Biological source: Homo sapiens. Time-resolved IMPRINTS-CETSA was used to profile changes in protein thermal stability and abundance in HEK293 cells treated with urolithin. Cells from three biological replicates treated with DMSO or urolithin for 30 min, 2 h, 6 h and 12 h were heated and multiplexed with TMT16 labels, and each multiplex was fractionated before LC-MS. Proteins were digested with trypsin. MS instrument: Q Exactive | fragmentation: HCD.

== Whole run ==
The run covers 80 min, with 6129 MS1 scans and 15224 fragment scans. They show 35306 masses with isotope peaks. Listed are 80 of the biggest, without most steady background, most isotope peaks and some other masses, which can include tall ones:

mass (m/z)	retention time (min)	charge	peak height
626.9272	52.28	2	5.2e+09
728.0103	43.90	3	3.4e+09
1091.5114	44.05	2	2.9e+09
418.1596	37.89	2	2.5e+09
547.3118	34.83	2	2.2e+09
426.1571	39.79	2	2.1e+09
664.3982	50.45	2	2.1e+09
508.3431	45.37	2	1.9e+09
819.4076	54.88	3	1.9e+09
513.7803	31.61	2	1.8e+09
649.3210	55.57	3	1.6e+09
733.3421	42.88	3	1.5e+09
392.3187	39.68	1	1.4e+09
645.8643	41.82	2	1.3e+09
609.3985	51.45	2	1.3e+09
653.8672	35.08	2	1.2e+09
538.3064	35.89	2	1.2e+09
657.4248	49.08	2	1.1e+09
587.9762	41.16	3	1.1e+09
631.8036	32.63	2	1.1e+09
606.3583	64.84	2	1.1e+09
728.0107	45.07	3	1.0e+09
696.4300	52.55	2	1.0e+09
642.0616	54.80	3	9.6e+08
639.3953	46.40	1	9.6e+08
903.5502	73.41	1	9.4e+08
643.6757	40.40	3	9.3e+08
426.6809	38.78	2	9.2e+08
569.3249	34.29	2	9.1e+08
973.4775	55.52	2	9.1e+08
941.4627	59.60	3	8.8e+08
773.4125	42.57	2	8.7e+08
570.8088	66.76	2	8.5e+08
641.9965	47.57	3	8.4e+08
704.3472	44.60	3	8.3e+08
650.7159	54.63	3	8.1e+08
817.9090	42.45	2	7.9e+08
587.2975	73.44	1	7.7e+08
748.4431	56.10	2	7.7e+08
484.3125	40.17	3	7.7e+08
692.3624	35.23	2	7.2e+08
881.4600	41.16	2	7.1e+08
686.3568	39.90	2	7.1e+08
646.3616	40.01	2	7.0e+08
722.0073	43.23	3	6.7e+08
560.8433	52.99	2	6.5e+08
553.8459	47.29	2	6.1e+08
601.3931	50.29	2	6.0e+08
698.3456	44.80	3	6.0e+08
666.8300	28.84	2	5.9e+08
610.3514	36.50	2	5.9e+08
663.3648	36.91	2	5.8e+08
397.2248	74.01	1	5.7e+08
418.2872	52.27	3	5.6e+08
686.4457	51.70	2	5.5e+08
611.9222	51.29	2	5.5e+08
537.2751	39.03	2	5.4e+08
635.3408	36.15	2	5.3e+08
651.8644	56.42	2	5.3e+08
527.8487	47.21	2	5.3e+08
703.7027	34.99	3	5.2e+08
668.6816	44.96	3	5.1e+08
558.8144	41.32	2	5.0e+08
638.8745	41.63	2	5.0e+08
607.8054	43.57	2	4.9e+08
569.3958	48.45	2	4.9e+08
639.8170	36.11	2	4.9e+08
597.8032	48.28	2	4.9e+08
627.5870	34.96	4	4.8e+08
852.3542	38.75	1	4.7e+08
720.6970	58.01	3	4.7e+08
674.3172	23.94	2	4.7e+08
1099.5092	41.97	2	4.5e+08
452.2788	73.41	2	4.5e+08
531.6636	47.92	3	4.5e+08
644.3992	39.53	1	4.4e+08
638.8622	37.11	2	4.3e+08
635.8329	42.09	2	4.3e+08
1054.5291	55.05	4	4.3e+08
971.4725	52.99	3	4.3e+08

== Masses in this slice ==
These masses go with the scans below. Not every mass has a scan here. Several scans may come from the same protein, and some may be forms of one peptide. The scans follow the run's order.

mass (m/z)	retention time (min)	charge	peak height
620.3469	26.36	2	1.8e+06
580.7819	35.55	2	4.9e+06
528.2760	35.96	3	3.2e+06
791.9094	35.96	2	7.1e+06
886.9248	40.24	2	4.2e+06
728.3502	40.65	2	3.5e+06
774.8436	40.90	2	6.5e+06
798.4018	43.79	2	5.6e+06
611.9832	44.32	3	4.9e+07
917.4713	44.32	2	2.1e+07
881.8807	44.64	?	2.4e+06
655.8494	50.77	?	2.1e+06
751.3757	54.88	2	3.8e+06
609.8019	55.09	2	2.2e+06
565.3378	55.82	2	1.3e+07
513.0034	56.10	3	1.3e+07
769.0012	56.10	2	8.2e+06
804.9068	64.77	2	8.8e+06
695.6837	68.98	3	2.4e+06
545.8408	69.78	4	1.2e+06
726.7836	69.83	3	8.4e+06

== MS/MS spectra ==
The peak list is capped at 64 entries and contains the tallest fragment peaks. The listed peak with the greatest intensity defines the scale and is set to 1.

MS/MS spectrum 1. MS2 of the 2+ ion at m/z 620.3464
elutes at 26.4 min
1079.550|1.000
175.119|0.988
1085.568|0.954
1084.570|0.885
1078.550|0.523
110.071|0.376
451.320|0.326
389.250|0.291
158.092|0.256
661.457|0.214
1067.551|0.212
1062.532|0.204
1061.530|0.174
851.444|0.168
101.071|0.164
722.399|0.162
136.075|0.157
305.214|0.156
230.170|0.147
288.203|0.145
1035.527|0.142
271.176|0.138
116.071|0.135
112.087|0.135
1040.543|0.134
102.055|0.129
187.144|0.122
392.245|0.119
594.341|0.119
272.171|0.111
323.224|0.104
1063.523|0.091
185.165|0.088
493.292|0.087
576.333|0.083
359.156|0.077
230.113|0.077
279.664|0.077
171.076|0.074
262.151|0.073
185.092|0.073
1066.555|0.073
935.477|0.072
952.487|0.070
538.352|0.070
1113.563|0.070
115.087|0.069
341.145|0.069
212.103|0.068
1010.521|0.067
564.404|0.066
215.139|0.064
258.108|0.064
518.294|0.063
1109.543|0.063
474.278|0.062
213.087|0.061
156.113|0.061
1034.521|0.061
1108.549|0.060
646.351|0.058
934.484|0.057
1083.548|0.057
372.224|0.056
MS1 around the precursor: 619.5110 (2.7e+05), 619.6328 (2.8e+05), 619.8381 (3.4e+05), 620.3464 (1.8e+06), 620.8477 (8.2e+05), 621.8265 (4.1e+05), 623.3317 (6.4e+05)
Candidate peptides:
1) (+304.21)-STTQETLR: 99%
Fragment matches: {"175.119": "y1", "288.203": "y2", "389.250": "y3", "518.294": "y4", "646.351": "y5", "392.245": "b1", "493.292": "b2", "594.341": "b3", "722.399": "b4", "851.444": "b5", "952.487": "b6", "158.092": "y1-NH3", "271.176": "y2-NH3", "372.224": "y3-NH3", "576.333": "b3-H2O", "934.484": "b6-H2O", "341.145": "internal TQE-H2O", "359.156": "internal TQE", "101.071": "imm(Q)", "102.055": "imm(E)", "112.087": "imm(R-NH3)", "305.214": "whole tag"}

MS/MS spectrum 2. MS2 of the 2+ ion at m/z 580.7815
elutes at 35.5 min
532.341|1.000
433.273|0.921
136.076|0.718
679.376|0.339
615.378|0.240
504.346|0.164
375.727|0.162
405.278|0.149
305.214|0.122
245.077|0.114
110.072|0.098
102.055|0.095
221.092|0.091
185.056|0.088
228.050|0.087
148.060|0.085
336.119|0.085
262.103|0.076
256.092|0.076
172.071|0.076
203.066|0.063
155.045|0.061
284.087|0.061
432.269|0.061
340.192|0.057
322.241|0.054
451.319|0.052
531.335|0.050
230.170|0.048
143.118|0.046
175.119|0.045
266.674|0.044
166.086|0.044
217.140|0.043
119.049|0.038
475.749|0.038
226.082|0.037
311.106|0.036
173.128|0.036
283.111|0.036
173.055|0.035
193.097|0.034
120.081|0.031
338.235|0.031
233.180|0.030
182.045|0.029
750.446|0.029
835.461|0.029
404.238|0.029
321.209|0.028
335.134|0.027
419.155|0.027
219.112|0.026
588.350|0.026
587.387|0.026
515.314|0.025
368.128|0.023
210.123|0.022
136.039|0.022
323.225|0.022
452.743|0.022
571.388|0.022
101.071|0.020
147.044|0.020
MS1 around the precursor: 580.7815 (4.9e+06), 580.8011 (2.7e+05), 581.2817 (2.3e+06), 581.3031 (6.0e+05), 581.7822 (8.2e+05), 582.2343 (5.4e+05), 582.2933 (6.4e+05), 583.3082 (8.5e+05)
Candidate peptides:
1) (+304.21)-QVM(+15.99)YGNE: 95%
Fragment matches: {"148.060": "y1", "262.103": "y2", "433.273": "b1", "532.341": "b2", "679.376": "b3", "245.077": "y2-NH3", "515.314": "b2-NH3", "615.378": "b3-CH4SO", "835.461": "b5-CH4SO", "405.278": "a1", "504.346": "a2", "172.071": "internal GN", "193.097": "internal YG-CO", "221.092": "internal YG", "283.111": "internal M(+15.99)Y-CO", "311.106": "internal M(+15.99)Y", "335.134": "internal YGN", "368.128": "internal M(+15.99)YG", "101.071": "imm(Q)", "102.055": "imm(E)", "136.076": "imm(Y)", "305.214": "whole tag"}

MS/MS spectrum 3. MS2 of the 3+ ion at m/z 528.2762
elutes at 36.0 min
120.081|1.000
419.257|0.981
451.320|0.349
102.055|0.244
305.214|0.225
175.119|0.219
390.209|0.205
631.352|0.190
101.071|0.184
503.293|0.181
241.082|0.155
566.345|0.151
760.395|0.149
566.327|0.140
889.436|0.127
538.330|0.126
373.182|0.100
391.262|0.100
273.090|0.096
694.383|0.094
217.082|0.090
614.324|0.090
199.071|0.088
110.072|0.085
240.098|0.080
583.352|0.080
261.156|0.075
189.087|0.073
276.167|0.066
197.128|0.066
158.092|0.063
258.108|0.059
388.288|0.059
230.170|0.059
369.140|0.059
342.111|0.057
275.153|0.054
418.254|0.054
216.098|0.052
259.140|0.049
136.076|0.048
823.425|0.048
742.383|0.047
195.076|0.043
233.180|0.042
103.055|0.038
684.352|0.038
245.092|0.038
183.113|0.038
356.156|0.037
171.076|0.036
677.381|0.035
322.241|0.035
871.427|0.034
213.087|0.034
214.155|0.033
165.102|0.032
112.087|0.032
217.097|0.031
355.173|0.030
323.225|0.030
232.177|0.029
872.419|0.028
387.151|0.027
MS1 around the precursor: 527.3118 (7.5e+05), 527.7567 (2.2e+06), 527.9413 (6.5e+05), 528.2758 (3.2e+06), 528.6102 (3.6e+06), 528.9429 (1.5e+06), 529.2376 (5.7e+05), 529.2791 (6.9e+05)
Candidate peptides:
1) (+304.21)-NFQEEQINTR: 99%
Fragment matches: {"175.119": "y1", "276.167": "y2", "390.209": "y3", "503.293": "y4", "631.352": "y5", "760.395": "y6", "889.436": "y7", "419.257": "b1", "566.327": "b2", "694.383": "b3", "823.425": "b4", "158.092": "y1-NH3", "259.140": "y2-NH3", "373.182": "y3-NH3", "614.324": "y5-NH3", "742.383": "y6-H2O", "871.427": "y7-H2O", "872.419": "y7-NH3", "391.262": "a1", "538.330": "a2", "216.098": "internal NT", "240.098": "internal QE-H2O", "258.108": "internal QE", "369.140": "internal QEE-H2O", "387.151": "internal QEE", "101.071": "imm(Q)", "102.055": "imm(E)", "112.087": "imm(R-NH3)", "120.081": "imm(F)", "305.214": "whole tag"}

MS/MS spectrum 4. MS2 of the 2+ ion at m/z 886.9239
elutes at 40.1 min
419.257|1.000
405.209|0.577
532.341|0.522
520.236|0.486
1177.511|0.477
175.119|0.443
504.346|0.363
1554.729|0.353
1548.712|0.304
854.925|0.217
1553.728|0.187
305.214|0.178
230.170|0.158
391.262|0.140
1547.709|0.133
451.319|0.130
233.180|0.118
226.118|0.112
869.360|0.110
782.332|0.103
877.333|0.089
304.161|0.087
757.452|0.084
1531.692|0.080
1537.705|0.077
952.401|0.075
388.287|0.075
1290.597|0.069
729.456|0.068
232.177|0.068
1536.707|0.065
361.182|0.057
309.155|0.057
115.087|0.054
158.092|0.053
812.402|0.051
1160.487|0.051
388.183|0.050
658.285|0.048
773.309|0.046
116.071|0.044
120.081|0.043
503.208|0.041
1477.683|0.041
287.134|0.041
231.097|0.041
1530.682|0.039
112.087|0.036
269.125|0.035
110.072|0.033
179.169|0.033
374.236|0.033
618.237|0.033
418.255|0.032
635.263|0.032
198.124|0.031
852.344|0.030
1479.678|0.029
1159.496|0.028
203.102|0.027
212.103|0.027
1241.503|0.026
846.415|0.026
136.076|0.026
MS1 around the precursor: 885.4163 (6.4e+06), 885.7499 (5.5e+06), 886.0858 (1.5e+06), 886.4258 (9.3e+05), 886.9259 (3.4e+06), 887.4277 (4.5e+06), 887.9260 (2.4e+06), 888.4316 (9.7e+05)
Candidate peptides:
1) (+304.21)-NIPQM(+15.99)SFDDTER: 99%
Fragment matches: {"175.119": "y1", "304.161": "y2", "405.209": "y3", "520.236": "y4", "635.263": "y5", "782.332": "y6", "869.360": "y7", "1241.503": "y10", "419.257": "b1", "532.341": "b2", "757.452": "b4", "158.092": "y1-NH3", "287.134": "y2-NH3", "388.183": "y3-NH3", "503.208": "y4-NH3", "618.237": "y5-NH3", "852.344": "y7-NH3", "952.401": "y8-CH4SO", "1177.511": "y10-CH4SO", "1290.597": "y11-CH4SO", "391.262": "a1", "504.346": "a2", "729.456": "a4", "854.925": "parent-CH4SO(2+)", "198.124": "internal PQ-CO", "203.102": "internal TE-CO", "226.118": "internal PQ", "231.097": "internal TE", "112.087": "imm(R-NH3)", "120.081": "imm(F)", "305.214": "whole tag"}

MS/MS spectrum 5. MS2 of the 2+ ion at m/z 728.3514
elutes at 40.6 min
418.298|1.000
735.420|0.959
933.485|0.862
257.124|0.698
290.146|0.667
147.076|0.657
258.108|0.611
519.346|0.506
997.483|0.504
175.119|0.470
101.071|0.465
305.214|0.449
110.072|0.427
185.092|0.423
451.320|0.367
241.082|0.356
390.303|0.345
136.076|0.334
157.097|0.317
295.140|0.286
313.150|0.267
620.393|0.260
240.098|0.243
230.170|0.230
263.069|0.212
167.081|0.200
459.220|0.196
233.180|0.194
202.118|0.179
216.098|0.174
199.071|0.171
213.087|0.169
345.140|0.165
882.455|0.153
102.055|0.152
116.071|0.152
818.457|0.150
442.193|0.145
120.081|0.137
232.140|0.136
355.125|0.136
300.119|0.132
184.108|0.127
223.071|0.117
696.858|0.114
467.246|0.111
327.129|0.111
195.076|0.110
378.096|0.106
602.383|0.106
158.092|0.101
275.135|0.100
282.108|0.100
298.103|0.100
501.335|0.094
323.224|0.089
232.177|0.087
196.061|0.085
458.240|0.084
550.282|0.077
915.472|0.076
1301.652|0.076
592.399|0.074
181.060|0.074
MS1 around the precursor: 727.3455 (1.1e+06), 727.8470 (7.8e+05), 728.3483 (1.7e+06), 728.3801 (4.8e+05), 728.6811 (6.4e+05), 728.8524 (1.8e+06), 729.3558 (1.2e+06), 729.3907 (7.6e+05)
Candidate peptides:
1) (+304.21)-LTTDM(+15.99)DPSQQ: 99%
Fragment matches: {"147.076": "y1", "275.135": "y2", "459.220": "y4", "418.298": "b1", "519.346": "b2", "620.393": "b3", "735.420": "b4", "882.455": "b5", "997.483": "b6", "257.124": "y2-H2O", "258.108": "y2-NH3", "345.140": "y3-NH3", "442.193": "y4-NH3", "501.335": "b2-H2O", "602.383": "b3-H2O", "818.457": "b5-CH4SO", "933.485": "b6-CH4SO", "390.303": "a1", "592.399": "a3", "282.108": "internal DPS-H2O", "295.140": "internal PSQ-H2O", "300.119": "internal DPS", "313.150": "internal PSQ", "378.096": "internal DM(+15.99)D", "101.071": "imm(Q)", "305.214": "whole tag"}

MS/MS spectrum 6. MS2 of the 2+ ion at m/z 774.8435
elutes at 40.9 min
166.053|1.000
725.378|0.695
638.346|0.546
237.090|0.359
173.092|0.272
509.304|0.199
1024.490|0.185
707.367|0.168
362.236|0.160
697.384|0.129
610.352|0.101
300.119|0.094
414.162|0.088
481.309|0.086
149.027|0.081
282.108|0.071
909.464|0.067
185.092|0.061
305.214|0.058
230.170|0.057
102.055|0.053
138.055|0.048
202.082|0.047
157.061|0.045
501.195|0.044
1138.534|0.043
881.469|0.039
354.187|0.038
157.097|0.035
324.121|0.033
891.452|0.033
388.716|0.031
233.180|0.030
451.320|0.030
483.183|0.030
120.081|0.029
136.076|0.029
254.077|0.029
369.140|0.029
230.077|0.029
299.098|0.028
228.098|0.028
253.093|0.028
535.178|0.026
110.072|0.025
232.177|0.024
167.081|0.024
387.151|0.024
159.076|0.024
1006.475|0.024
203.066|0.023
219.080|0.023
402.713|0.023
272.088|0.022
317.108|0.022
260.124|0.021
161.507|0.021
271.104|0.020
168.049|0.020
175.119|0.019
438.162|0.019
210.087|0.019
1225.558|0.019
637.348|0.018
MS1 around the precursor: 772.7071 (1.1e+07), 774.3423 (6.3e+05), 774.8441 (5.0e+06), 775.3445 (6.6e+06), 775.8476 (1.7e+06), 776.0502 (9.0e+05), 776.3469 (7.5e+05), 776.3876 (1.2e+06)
Candidate peptides:
1) (+304.21)-GFESPSDNSSAM(+15.99): 99%
Fragment matches: {"166.053": "y1", "237.090": "y2", "324.121": "y3", "362.236": "b1", "509.304": "b2", "638.346": "b3", "725.378": "b4", "909.464": "b6", "1024.490": "b7", "1138.534": "b8", "1225.558": "b9", "173.092": "y2-CH4SO", "219.080": "y2-H2O", "260.124": "y3-CH4SO", "707.367": "b4-H2O", "891.452": "b6-H2O", "1006.475": "b7-H2O", "481.309": "a2", "610.352": "a3", "697.384": "a4", "881.469": "a6", "157.097": "internal SP-CO", "159.076": "internal SA", "167.081": "internal SP-H2O", "185.092": "internal SP", "202.082": "internal NS", "203.066": "internal SD", "230.077": "internal DN", "282.108": "internal PSD-H2O", "299.098": "internal SDN-H2O", "300.119": "internal PSD", "317.108": "internal SDN", "387.151": "internal SPSD", "414.162": "internal PSDN", "501.195": "internal PSDNS", "102.055": "imm(E)", "120.081": "imm(F)", "305.214": "whole tag"}

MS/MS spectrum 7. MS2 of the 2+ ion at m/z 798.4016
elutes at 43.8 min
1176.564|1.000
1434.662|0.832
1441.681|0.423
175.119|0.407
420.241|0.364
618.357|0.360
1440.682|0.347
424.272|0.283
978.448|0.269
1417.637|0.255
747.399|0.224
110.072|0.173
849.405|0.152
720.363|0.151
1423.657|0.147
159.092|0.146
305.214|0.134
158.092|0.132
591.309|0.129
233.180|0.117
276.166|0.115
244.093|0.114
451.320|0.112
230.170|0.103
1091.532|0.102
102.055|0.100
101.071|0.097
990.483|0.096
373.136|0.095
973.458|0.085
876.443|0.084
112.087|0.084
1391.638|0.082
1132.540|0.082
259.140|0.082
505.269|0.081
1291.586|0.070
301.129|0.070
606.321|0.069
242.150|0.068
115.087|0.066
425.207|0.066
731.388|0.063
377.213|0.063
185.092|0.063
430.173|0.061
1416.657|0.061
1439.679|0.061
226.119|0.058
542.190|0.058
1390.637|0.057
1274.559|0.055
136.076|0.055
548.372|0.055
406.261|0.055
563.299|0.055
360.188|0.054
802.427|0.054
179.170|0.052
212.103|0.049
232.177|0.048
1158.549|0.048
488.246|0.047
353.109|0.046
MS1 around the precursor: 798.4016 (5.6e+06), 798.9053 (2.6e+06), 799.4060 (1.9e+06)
Candidate peptides:
1) (+304.21)-DWNEELQTTR: 99%
Fragment matches: {"175.119": "y1", "276.166": "y2", "377.213": "y3", "505.269": "y4", "618.357": "y5", "747.399": "y6", "876.443": "y7", "990.483": "y8", "1176.564": "y9", "420.241": "b1", "606.321": "b2", "720.363": "b3", "849.405": "b4", "978.448": "b5", "1091.532": "b6", "158.092": "y1-NH3", "259.140": "y2-NH3", "360.188": "y3-NH3", "488.246": "y4-NH3", "973.458": "y8-NH3", "1158.549": "y9-H2O", "242.150": "internal LQ", "244.093": "internal NE", "301.129": "internal WN", "373.136": "internal NEE", "430.173": "internal WNE", "101.071": "imm(Q)", "102.055": "imm(E)", "112.087": "imm(R-NH3)", "159.092": "imm(W)", "305.214": "whole tag"}

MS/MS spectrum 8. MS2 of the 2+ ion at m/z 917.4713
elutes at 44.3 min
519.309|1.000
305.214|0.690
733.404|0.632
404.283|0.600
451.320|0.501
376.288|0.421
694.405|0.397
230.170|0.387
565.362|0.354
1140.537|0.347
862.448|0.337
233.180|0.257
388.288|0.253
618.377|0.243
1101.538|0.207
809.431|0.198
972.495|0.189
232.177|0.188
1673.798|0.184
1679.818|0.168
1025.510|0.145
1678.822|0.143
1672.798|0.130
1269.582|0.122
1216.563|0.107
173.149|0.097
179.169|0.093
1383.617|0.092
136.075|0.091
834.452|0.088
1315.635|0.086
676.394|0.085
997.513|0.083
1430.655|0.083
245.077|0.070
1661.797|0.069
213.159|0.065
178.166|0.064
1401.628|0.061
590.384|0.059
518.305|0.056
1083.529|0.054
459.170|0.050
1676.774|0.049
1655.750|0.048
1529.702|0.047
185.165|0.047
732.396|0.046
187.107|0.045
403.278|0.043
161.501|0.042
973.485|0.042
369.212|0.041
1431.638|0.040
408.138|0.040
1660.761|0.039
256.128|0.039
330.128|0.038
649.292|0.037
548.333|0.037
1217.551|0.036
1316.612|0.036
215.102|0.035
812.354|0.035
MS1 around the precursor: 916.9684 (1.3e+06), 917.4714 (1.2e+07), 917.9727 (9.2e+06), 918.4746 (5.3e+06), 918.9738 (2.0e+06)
Candidate peptides:
1) (+304.21)-VDVDEYDENK(+304.21): 99%
Fragment matches: {"451.320": "y1", "565.362": "y2", "694.405": "y3", "809.431": "y4", "972.495": "y5", "1101.538": "y6", "1216.563": "y7", "1315.635": "y8", "1430.655": "y9", "404.283": "b1", "519.309": "b2", "618.377": "b3", "733.404": "b4", "862.448": "b5", "1025.510": "b6", "1140.537": "b7", "1269.582": "b8", "1383.617": "b9", "548.333": "y2-NH3", "676.394": "y3-H2O", "1083.529": "y6-H2O", "376.288": "a1", "590.384": "a3", "834.452": "a5", "997.513": "a6", "187.107": "internal DV-CO", "215.102": "internal DV", "245.077": "internal DE", "330.128": "internal DVD", "408.138": "internal DEY", "459.170": "internal DVDE", "136.075": "imm(Y)", "305.214": "whole tag"}

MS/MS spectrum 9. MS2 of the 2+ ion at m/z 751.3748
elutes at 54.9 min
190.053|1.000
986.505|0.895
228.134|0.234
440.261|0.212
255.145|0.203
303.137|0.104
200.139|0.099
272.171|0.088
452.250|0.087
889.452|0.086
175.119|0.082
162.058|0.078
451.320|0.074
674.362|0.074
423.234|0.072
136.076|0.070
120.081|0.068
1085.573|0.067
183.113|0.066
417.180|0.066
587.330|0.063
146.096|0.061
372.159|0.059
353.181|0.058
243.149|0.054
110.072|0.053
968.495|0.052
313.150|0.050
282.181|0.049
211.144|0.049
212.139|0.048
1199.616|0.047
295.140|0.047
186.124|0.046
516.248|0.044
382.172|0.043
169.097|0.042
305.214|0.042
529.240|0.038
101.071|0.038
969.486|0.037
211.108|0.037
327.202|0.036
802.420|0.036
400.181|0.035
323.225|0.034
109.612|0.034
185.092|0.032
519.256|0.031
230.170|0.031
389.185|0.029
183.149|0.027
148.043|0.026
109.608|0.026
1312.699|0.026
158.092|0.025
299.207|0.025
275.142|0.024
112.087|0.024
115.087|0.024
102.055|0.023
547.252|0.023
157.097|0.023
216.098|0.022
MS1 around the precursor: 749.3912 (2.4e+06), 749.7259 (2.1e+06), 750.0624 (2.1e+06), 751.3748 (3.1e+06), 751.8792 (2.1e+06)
Candidate peptides:
1) (+42.01)-M(+15.99)LNVPSQSFPAPR: 99%
Fragment matches: {"175.119": "y1", "272.171": "y2", "440.261": "y4", "587.330": "y5", "674.362": "y6", "802.420": "y7", "889.452": "y8", "986.505": "y9", "1085.573": "y10", "1199.616": "y11", "1312.699": "y12", "190.053": "b1", "303.137": "b2", "417.180": "b3", "516.248": "b4", "158.092": "y1-NH3", "255.145": "y2-NH3", "423.234": "y4-NH3", "968.495": "y9-H2O", "969.486": "y9-NH3", "353.181": "b3-CH4SO", "452.250": "b4-CH4SO", "162.058": "a1", "275.142": "a2", "389.185": "a3", "157.097": "internal PS-CO", "169.097": "internal PA", "185.092": "internal PS", "200.139": "internal LN-CO", "216.098": "internal SQ", "228.134": "internal LN", "295.140": "internal PSQ-H2O", "313.150": "internal PSQ", "327.202": "internal LNV", "400.181": "internal PSQS", "547.252": "internal PSQSF", "101.071": "imm(Q)", "112.087": "imm(R-NH3)", "120.081": "imm(F)"}

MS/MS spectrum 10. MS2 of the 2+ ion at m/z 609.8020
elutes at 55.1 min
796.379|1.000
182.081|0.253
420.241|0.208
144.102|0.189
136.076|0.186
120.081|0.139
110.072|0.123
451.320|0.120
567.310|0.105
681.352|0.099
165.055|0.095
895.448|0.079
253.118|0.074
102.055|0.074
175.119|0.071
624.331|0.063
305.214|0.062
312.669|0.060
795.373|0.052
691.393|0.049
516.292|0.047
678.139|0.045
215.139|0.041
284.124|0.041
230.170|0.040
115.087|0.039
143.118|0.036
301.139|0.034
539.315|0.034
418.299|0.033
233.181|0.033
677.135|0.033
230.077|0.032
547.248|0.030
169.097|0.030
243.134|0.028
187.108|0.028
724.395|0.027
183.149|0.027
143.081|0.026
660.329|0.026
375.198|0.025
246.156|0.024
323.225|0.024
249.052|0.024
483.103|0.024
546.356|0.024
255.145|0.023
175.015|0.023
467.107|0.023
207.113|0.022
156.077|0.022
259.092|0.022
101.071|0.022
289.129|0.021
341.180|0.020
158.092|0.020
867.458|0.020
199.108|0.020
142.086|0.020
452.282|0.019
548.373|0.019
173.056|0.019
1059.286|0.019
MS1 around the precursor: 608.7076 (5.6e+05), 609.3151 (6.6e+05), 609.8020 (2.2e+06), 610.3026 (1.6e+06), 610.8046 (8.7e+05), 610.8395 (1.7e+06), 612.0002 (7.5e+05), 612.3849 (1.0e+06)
Candidate peptides:
1) (+304.21)-DFGGDVAAY: 99%
Fragment matches: {"182.081": "y1", "253.118": "y2", "420.241": "b1", "567.310": "b2", "624.331": "b3", "681.352": "b4", "796.379": "b5", "895.448": "b6", "539.315": "a2", "867.458": "a6", "115.087": "internal AA-CO", "143.081": "internal AA", "173.056": "internal GD", "230.077": "internal GGD", "120.081": "imm(F)", "136.076": "imm(Y)", "305.214": "whole tag"}

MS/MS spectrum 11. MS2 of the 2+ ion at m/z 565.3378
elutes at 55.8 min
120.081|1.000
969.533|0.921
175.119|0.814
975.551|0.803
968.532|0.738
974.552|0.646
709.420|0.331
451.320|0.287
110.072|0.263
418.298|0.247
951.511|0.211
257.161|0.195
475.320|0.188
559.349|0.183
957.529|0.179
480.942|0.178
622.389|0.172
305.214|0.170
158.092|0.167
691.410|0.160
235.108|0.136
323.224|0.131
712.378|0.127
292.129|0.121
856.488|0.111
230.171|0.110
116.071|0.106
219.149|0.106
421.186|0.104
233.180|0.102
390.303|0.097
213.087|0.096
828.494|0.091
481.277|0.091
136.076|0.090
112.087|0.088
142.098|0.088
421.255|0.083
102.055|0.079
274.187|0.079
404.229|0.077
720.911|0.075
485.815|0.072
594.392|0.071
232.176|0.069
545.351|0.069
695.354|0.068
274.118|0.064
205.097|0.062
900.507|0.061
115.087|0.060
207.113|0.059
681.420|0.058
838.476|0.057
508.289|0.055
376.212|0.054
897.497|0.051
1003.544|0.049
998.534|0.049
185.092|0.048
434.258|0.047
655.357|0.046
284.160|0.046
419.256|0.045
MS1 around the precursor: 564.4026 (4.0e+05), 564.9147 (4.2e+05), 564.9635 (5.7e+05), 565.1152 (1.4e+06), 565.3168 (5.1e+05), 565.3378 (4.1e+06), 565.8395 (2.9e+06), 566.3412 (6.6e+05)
Candidate peptides:
1) (+304.21)-LGFSFVR: 90%
2) (+304.21)-IGFSFVR: 5%
Mass alone cannot separate the I and L versions.
Fragment matches (best match): {"175.119": "y1", "274.187": "y2", "421.255": "y3", "508.289": "y4", "655.357": "y5", "712.378": "y6", "418.298": "b1", "475.320": "b2", "622.389": "b3", "709.420": "b4", "856.488": "b5", "158.092": "y1-NH3", "257.161": "y2-NH3", "404.229": "y3-NH3", "695.354": "y6-NH3", "691.410": "b4-H2O", "838.476": "b5-H2O", "390.303": "a1", "594.392": "a3", "828.494": "a5", "274.118": "internal GFS-H2O", "292.129": "internal GFS", "112.087": "imm(R-NH3)", "120.081": "imm(F)", "305.214": "whole tag"}

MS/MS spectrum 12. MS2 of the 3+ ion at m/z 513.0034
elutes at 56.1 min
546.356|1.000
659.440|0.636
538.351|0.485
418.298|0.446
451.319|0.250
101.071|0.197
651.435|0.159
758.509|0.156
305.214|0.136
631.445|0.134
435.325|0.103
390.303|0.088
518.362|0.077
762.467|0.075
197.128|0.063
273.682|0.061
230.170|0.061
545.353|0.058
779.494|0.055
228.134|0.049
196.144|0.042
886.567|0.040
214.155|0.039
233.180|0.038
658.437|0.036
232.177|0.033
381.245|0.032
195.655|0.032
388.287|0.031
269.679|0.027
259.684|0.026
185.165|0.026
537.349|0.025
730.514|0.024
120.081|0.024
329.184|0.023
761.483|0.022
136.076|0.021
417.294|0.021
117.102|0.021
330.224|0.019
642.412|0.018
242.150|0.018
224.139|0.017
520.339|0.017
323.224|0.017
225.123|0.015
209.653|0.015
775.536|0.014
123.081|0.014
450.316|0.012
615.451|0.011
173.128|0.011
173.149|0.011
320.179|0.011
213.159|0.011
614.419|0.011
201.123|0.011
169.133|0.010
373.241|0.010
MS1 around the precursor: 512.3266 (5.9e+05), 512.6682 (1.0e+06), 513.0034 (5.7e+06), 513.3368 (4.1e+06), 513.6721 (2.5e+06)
Candidate peptides:
1) (+304.21)-LQLVQLSK(+304.21): 99%
Fragment matches: {"451.319": "y1", "538.351": "y2", "269.679": "y2(2+)", "651.435": "y3", "779.494": "y4", "418.298": "b1", "546.356": "b2", "659.440": "b3", "758.509": "b4", "886.567": "b5", "520.339": "y2-H2O", "761.483": "y4-H2O", "762.467": "y4-NH3", "381.245": "y4-H2O(2+)", "642.412": "b3-NH3", "390.303": "a1", "518.362": "a2", "631.445": "a3", "730.514": "a4", "173.128": "internal LS-CO", "185.165": "internal LV-CO", "201.123": "internal LS", "213.159": "internal LV", "214.155": "internal QL-CO", "228.134": "internal VQ", "242.150": "internal QL", "329.184": "internal QLS", "101.071": "imm(Q)", "305.214": "whole tag"}

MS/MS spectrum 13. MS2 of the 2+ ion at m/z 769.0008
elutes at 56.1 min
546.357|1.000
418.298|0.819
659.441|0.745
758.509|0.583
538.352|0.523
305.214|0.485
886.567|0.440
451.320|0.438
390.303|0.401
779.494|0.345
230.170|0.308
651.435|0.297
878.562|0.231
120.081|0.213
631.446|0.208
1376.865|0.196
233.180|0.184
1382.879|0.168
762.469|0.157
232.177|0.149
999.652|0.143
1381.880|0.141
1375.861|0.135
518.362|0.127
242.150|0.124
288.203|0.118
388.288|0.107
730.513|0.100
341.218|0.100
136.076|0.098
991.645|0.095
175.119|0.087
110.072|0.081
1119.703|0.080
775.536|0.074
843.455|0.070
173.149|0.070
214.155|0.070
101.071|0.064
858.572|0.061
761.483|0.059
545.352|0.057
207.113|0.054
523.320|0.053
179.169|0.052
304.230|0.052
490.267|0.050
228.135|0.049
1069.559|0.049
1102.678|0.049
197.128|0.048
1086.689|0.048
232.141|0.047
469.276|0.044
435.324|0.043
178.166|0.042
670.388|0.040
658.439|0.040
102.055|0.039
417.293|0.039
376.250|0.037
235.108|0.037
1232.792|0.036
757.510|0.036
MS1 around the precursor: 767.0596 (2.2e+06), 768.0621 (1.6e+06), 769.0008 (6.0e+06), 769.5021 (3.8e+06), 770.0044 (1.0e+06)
The same neutral mass as scan 12, in a different charge state and at about the same time. Recurring here: that scan's b2, b3, b4, b5, y1, y2, y3 and y4.
Candidate peptides:
1) (+304.21)-LQLVQLSK(+304.21): 99%
Fragment matches: {"451.320": "y1", "538.352": "y2", "651.435": "y3", "779.494": "y4", "878.562": "y5", "991.645": "y6", "1119.703": "y7", "418.298": "b1", "546.357": "b2", "659.441": "b3", "758.509": "b4", "886.567": "b5", "999.652": "b6", "1086.689": "b7", "761.483": "y4-H2O", "762.469": "y4-NH3", "1102.678": "y7-NH3", "390.303": "a1", "518.362": "a2", "631.446": "a3", "730.513": "a4", "858.572": "a5", "214.155": "internal QL-CO", "228.135": "internal VQ", "242.150": "internal QL", "341.218": "internal QLV", "469.276": "internal QLVQ", "101.071": "imm(Q)", "305.214": "whole tag"}

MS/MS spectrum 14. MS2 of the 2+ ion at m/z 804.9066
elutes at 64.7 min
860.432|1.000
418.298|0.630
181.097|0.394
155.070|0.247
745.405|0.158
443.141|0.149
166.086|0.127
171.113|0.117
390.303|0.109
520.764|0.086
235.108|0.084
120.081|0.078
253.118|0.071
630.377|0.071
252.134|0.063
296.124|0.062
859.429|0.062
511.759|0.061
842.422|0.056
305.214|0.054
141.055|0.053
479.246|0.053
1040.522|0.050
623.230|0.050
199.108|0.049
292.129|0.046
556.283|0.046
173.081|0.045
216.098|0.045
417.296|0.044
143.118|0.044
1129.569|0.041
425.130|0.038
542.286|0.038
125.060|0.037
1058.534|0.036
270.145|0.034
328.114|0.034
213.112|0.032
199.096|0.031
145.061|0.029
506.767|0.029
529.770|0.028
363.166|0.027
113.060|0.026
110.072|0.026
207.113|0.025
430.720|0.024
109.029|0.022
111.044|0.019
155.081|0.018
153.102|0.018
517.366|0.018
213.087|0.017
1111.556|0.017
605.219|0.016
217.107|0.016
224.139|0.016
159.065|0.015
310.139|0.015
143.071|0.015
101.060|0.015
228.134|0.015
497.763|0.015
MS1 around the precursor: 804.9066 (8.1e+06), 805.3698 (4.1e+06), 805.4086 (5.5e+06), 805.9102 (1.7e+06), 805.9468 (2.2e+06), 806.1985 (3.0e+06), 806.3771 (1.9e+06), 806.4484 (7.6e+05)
Candidate peptides:
1) (+304.21)-LPDDDPTAVAGSF: 99%
Fragment matches: {"166.086": "y1", "253.118": "y2", "310.139": "y3", "418.298": "b1", "630.377": "b3", "745.405": "b4", "860.432": "b5", "1058.534": "b7", "1129.569": "b8", "235.108": "y2-H2O", "292.129": "y3-H2O", "363.166": "y4-H2O", "842.422": "b5-H2O", "1040.522": "b7-H2O", "1111.556": "b8-H2O", "390.303": "a1", "143.118": "internal AV-CO", "145.061": "internal GS", "171.113": "internal AV", "181.097": "internal PT-H2O", "199.108": "internal PT", "213.087": "internal PD", "216.098": "internal AGS", "228.134": "internal VAG", "252.134": "internal PTA-H2O", "270.145": "internal PTA", "328.114": "internal PDD", "443.141": "internal PDDD", "120.081": "imm(F)", "305.214": "whole tag"}

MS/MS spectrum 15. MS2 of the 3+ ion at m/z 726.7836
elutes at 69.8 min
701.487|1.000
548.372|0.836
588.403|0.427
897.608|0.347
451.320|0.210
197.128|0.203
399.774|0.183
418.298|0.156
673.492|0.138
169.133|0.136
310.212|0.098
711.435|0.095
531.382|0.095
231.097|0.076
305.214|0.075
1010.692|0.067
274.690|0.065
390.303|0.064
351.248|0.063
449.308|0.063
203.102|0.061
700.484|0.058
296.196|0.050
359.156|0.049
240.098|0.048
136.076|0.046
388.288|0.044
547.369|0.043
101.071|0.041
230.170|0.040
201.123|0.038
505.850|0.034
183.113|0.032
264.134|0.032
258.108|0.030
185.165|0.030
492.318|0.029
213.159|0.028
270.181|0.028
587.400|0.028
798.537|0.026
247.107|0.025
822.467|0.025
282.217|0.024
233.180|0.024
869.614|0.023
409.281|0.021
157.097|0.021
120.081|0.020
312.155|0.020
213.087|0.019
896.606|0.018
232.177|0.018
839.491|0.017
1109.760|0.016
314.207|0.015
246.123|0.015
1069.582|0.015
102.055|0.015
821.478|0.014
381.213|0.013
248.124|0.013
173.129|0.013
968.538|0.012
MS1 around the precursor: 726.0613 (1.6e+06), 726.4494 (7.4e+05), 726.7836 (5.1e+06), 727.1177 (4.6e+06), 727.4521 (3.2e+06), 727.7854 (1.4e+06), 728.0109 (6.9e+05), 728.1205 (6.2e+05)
Candidate peptides:
1) (+304.21)-ILGIPVIVTEQYPK(+304.21): 99%
Fragment matches: {"451.320": "y1", "548.372": "y2", "274.690": "y2(2+)", "711.435": "y3", "839.491": "y4", "968.538": "y5", "1069.582": "y6", "418.298": "b1", "531.382": "b2", "588.403": "b3", "701.487": "b4", "798.537": "b5", "897.608": "b6", "1010.692": "b7", "1109.760": "b8", "821.478": "y4-H2O", "822.467": "y4-NH3", "390.303": "a1", "673.492": "a4", "869.614": "a6", "169.133": "internal PV-CO", "173.129": "internal VT-CO", "183.113": "internal VT-H2O", "185.165": "internal VI-CO", "197.128": "internal PV", "201.123": "internal VT", "203.102": "internal TE-CO", "213.087": "internal TE-H2O", "213.159": "internal VI", "231.097": "internal TE", "240.098": "internal EQ-H2O", "258.108": "internal EQ", "296.196": "internal IVT-H2O", "310.212": "internal IPV", "314.207": "internal IVT", "359.156": "internal TEQ", "409.281": "internal PVIV", "101.071": "imm(Q)", "102.055": "imm(E)", "136.076": "imm(Y)", "305.214": "whole tag"}

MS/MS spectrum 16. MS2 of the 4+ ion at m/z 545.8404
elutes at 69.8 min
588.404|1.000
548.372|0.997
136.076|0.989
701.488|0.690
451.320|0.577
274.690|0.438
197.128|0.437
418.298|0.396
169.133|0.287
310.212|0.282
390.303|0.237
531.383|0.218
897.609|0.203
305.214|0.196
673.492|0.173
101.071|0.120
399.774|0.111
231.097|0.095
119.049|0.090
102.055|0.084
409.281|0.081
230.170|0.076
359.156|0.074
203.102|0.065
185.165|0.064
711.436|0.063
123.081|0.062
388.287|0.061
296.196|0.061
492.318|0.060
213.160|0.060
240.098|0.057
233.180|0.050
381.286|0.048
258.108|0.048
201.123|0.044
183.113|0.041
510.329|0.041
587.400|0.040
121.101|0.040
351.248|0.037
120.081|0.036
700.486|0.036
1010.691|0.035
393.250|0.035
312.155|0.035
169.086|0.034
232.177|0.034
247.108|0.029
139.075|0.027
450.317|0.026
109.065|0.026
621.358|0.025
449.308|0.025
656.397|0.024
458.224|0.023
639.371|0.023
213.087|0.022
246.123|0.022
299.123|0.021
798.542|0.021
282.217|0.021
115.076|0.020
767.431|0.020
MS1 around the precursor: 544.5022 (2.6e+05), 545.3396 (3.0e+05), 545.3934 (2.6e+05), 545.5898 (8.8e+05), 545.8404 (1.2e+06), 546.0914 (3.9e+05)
Candidate peptides:
1) (+304.21)-ILGIPVIVTEQYPK(+304.21) with an M+2 precursor: 99%
Fragment matches: {"451.320": "y1", "548.372": "y2", "274.690": "y2(2+)", "711.436": "y3", "418.298": "b1", "531.383": "b2", "588.404": "b3", "701.488": "b4", "798.542": "b5", "897.609": "b6", "1010.691": "b7", "390.303": "a1", "673.492": "a4", "169.133": "internal PV-CO", "183.113": "internal VT-H2O", "185.165": "internal VI-CO", "197.128": "internal PV", "201.123": "internal VT", "203.102": "internal TE-CO", "213.087": "internal TE-H2O", "213.160": "internal VI", "231.097": "internal TE", "240.098": "internal EQ-H2O", "258.108": "internal EQ", "310.212": "internal IPV", "359.156": "internal TEQ", "409.281": "internal PVIV", "458.224": "internal VTEQ", "510.329": "internal PVIVT", "639.371": "internal PVIVTE", "101.071": "imm(Q)", "102.055": "imm(E)", "136.076": "imm(Y)", "305.214": "whole tag"}

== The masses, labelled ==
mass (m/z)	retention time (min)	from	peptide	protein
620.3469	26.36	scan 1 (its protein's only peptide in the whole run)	(+304.21)-STTQETLR	DAZAP1 (rests on one peptide)
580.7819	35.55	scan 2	(+304.21)-QVM(+15.99)YGNE	SPAG9
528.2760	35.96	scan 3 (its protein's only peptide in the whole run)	(+304.21)-NFQEEQINTR	DNAJC10 (rests on one peptide)
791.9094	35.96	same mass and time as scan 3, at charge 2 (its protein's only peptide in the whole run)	(+304.21)-NFQEEQINTR	DNAJC10 (rests on one peptide)
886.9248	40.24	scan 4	(+304.21)-NIPQM(+15.99)SFDDTER	PITHD1
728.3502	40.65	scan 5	(+304.21)-LTTDM(+15.99)DPSQQ	ITSN1
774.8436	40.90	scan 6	(+304.21)-GFESPSDNSSAM(+15.99)	ARPC5
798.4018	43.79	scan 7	(+304.21)-DWNEELQTTR	CLUH
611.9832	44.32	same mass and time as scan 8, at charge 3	(+304.21)-VDVDEYDENK(+304.21)	ARPC5
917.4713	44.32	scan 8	(+304.21)-VDVDEYDENK(+304.21)	ARPC5
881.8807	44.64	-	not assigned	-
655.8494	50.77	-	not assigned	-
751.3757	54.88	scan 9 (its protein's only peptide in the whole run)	(+42.01)-M(+15.99)LNVPSQSFPAPR	CYB5R4 (rests on one peptide)
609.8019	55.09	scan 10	(+304.21)-DFGGDVAAY	CLUH
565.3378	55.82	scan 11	(+304.21)-LGFSFVR	SPAG9 (or a close relative)
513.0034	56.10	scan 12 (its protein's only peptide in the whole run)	(+304.21)-LQLVQLSK(+304.21)	POGLUT3 (rests on one peptide)
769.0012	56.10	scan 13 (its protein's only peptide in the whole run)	(+304.21)-LQLVQLSK(+304.21)	POGLUT3 (rests on one peptide)
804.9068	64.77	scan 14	(+304.21)-LPDDDPTAVAGSF	COPG2
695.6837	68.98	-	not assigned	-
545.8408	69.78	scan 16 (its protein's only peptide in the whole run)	(+304.21)-ILGIPVIVTEQYPK(+304.21) with an M+2 precursor	ISOC1 (rests on one peptide)
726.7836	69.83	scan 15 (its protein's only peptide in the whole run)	(+304.21)-ILGIPVIVTEQYPK(+304.21)	ISOC1 (rests on one peptide)

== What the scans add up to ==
- Scans 2 and 11: 2 peptides of C-Jun-amino-terminal kinase-interacting protein 4 (SPAG9, O60271). These scans cover residues 1141-1147 and 1315-1321 of its 1321 residues. 1 of the peptides could also come from a close relative.
- Scans 6 and 8: 2 peptides of Actin-related protein 2/3 complex subunit 5 (ARPC5, O15511). These scans cover residues 14-23 and 113-124 of its 151 residues.
- Scans 7 and 10: 2 peptides of Clustered mitochondria protein homolog (CLUH, O75153). These scans cover residues 356-365 and 438-446 of its 1309 residues.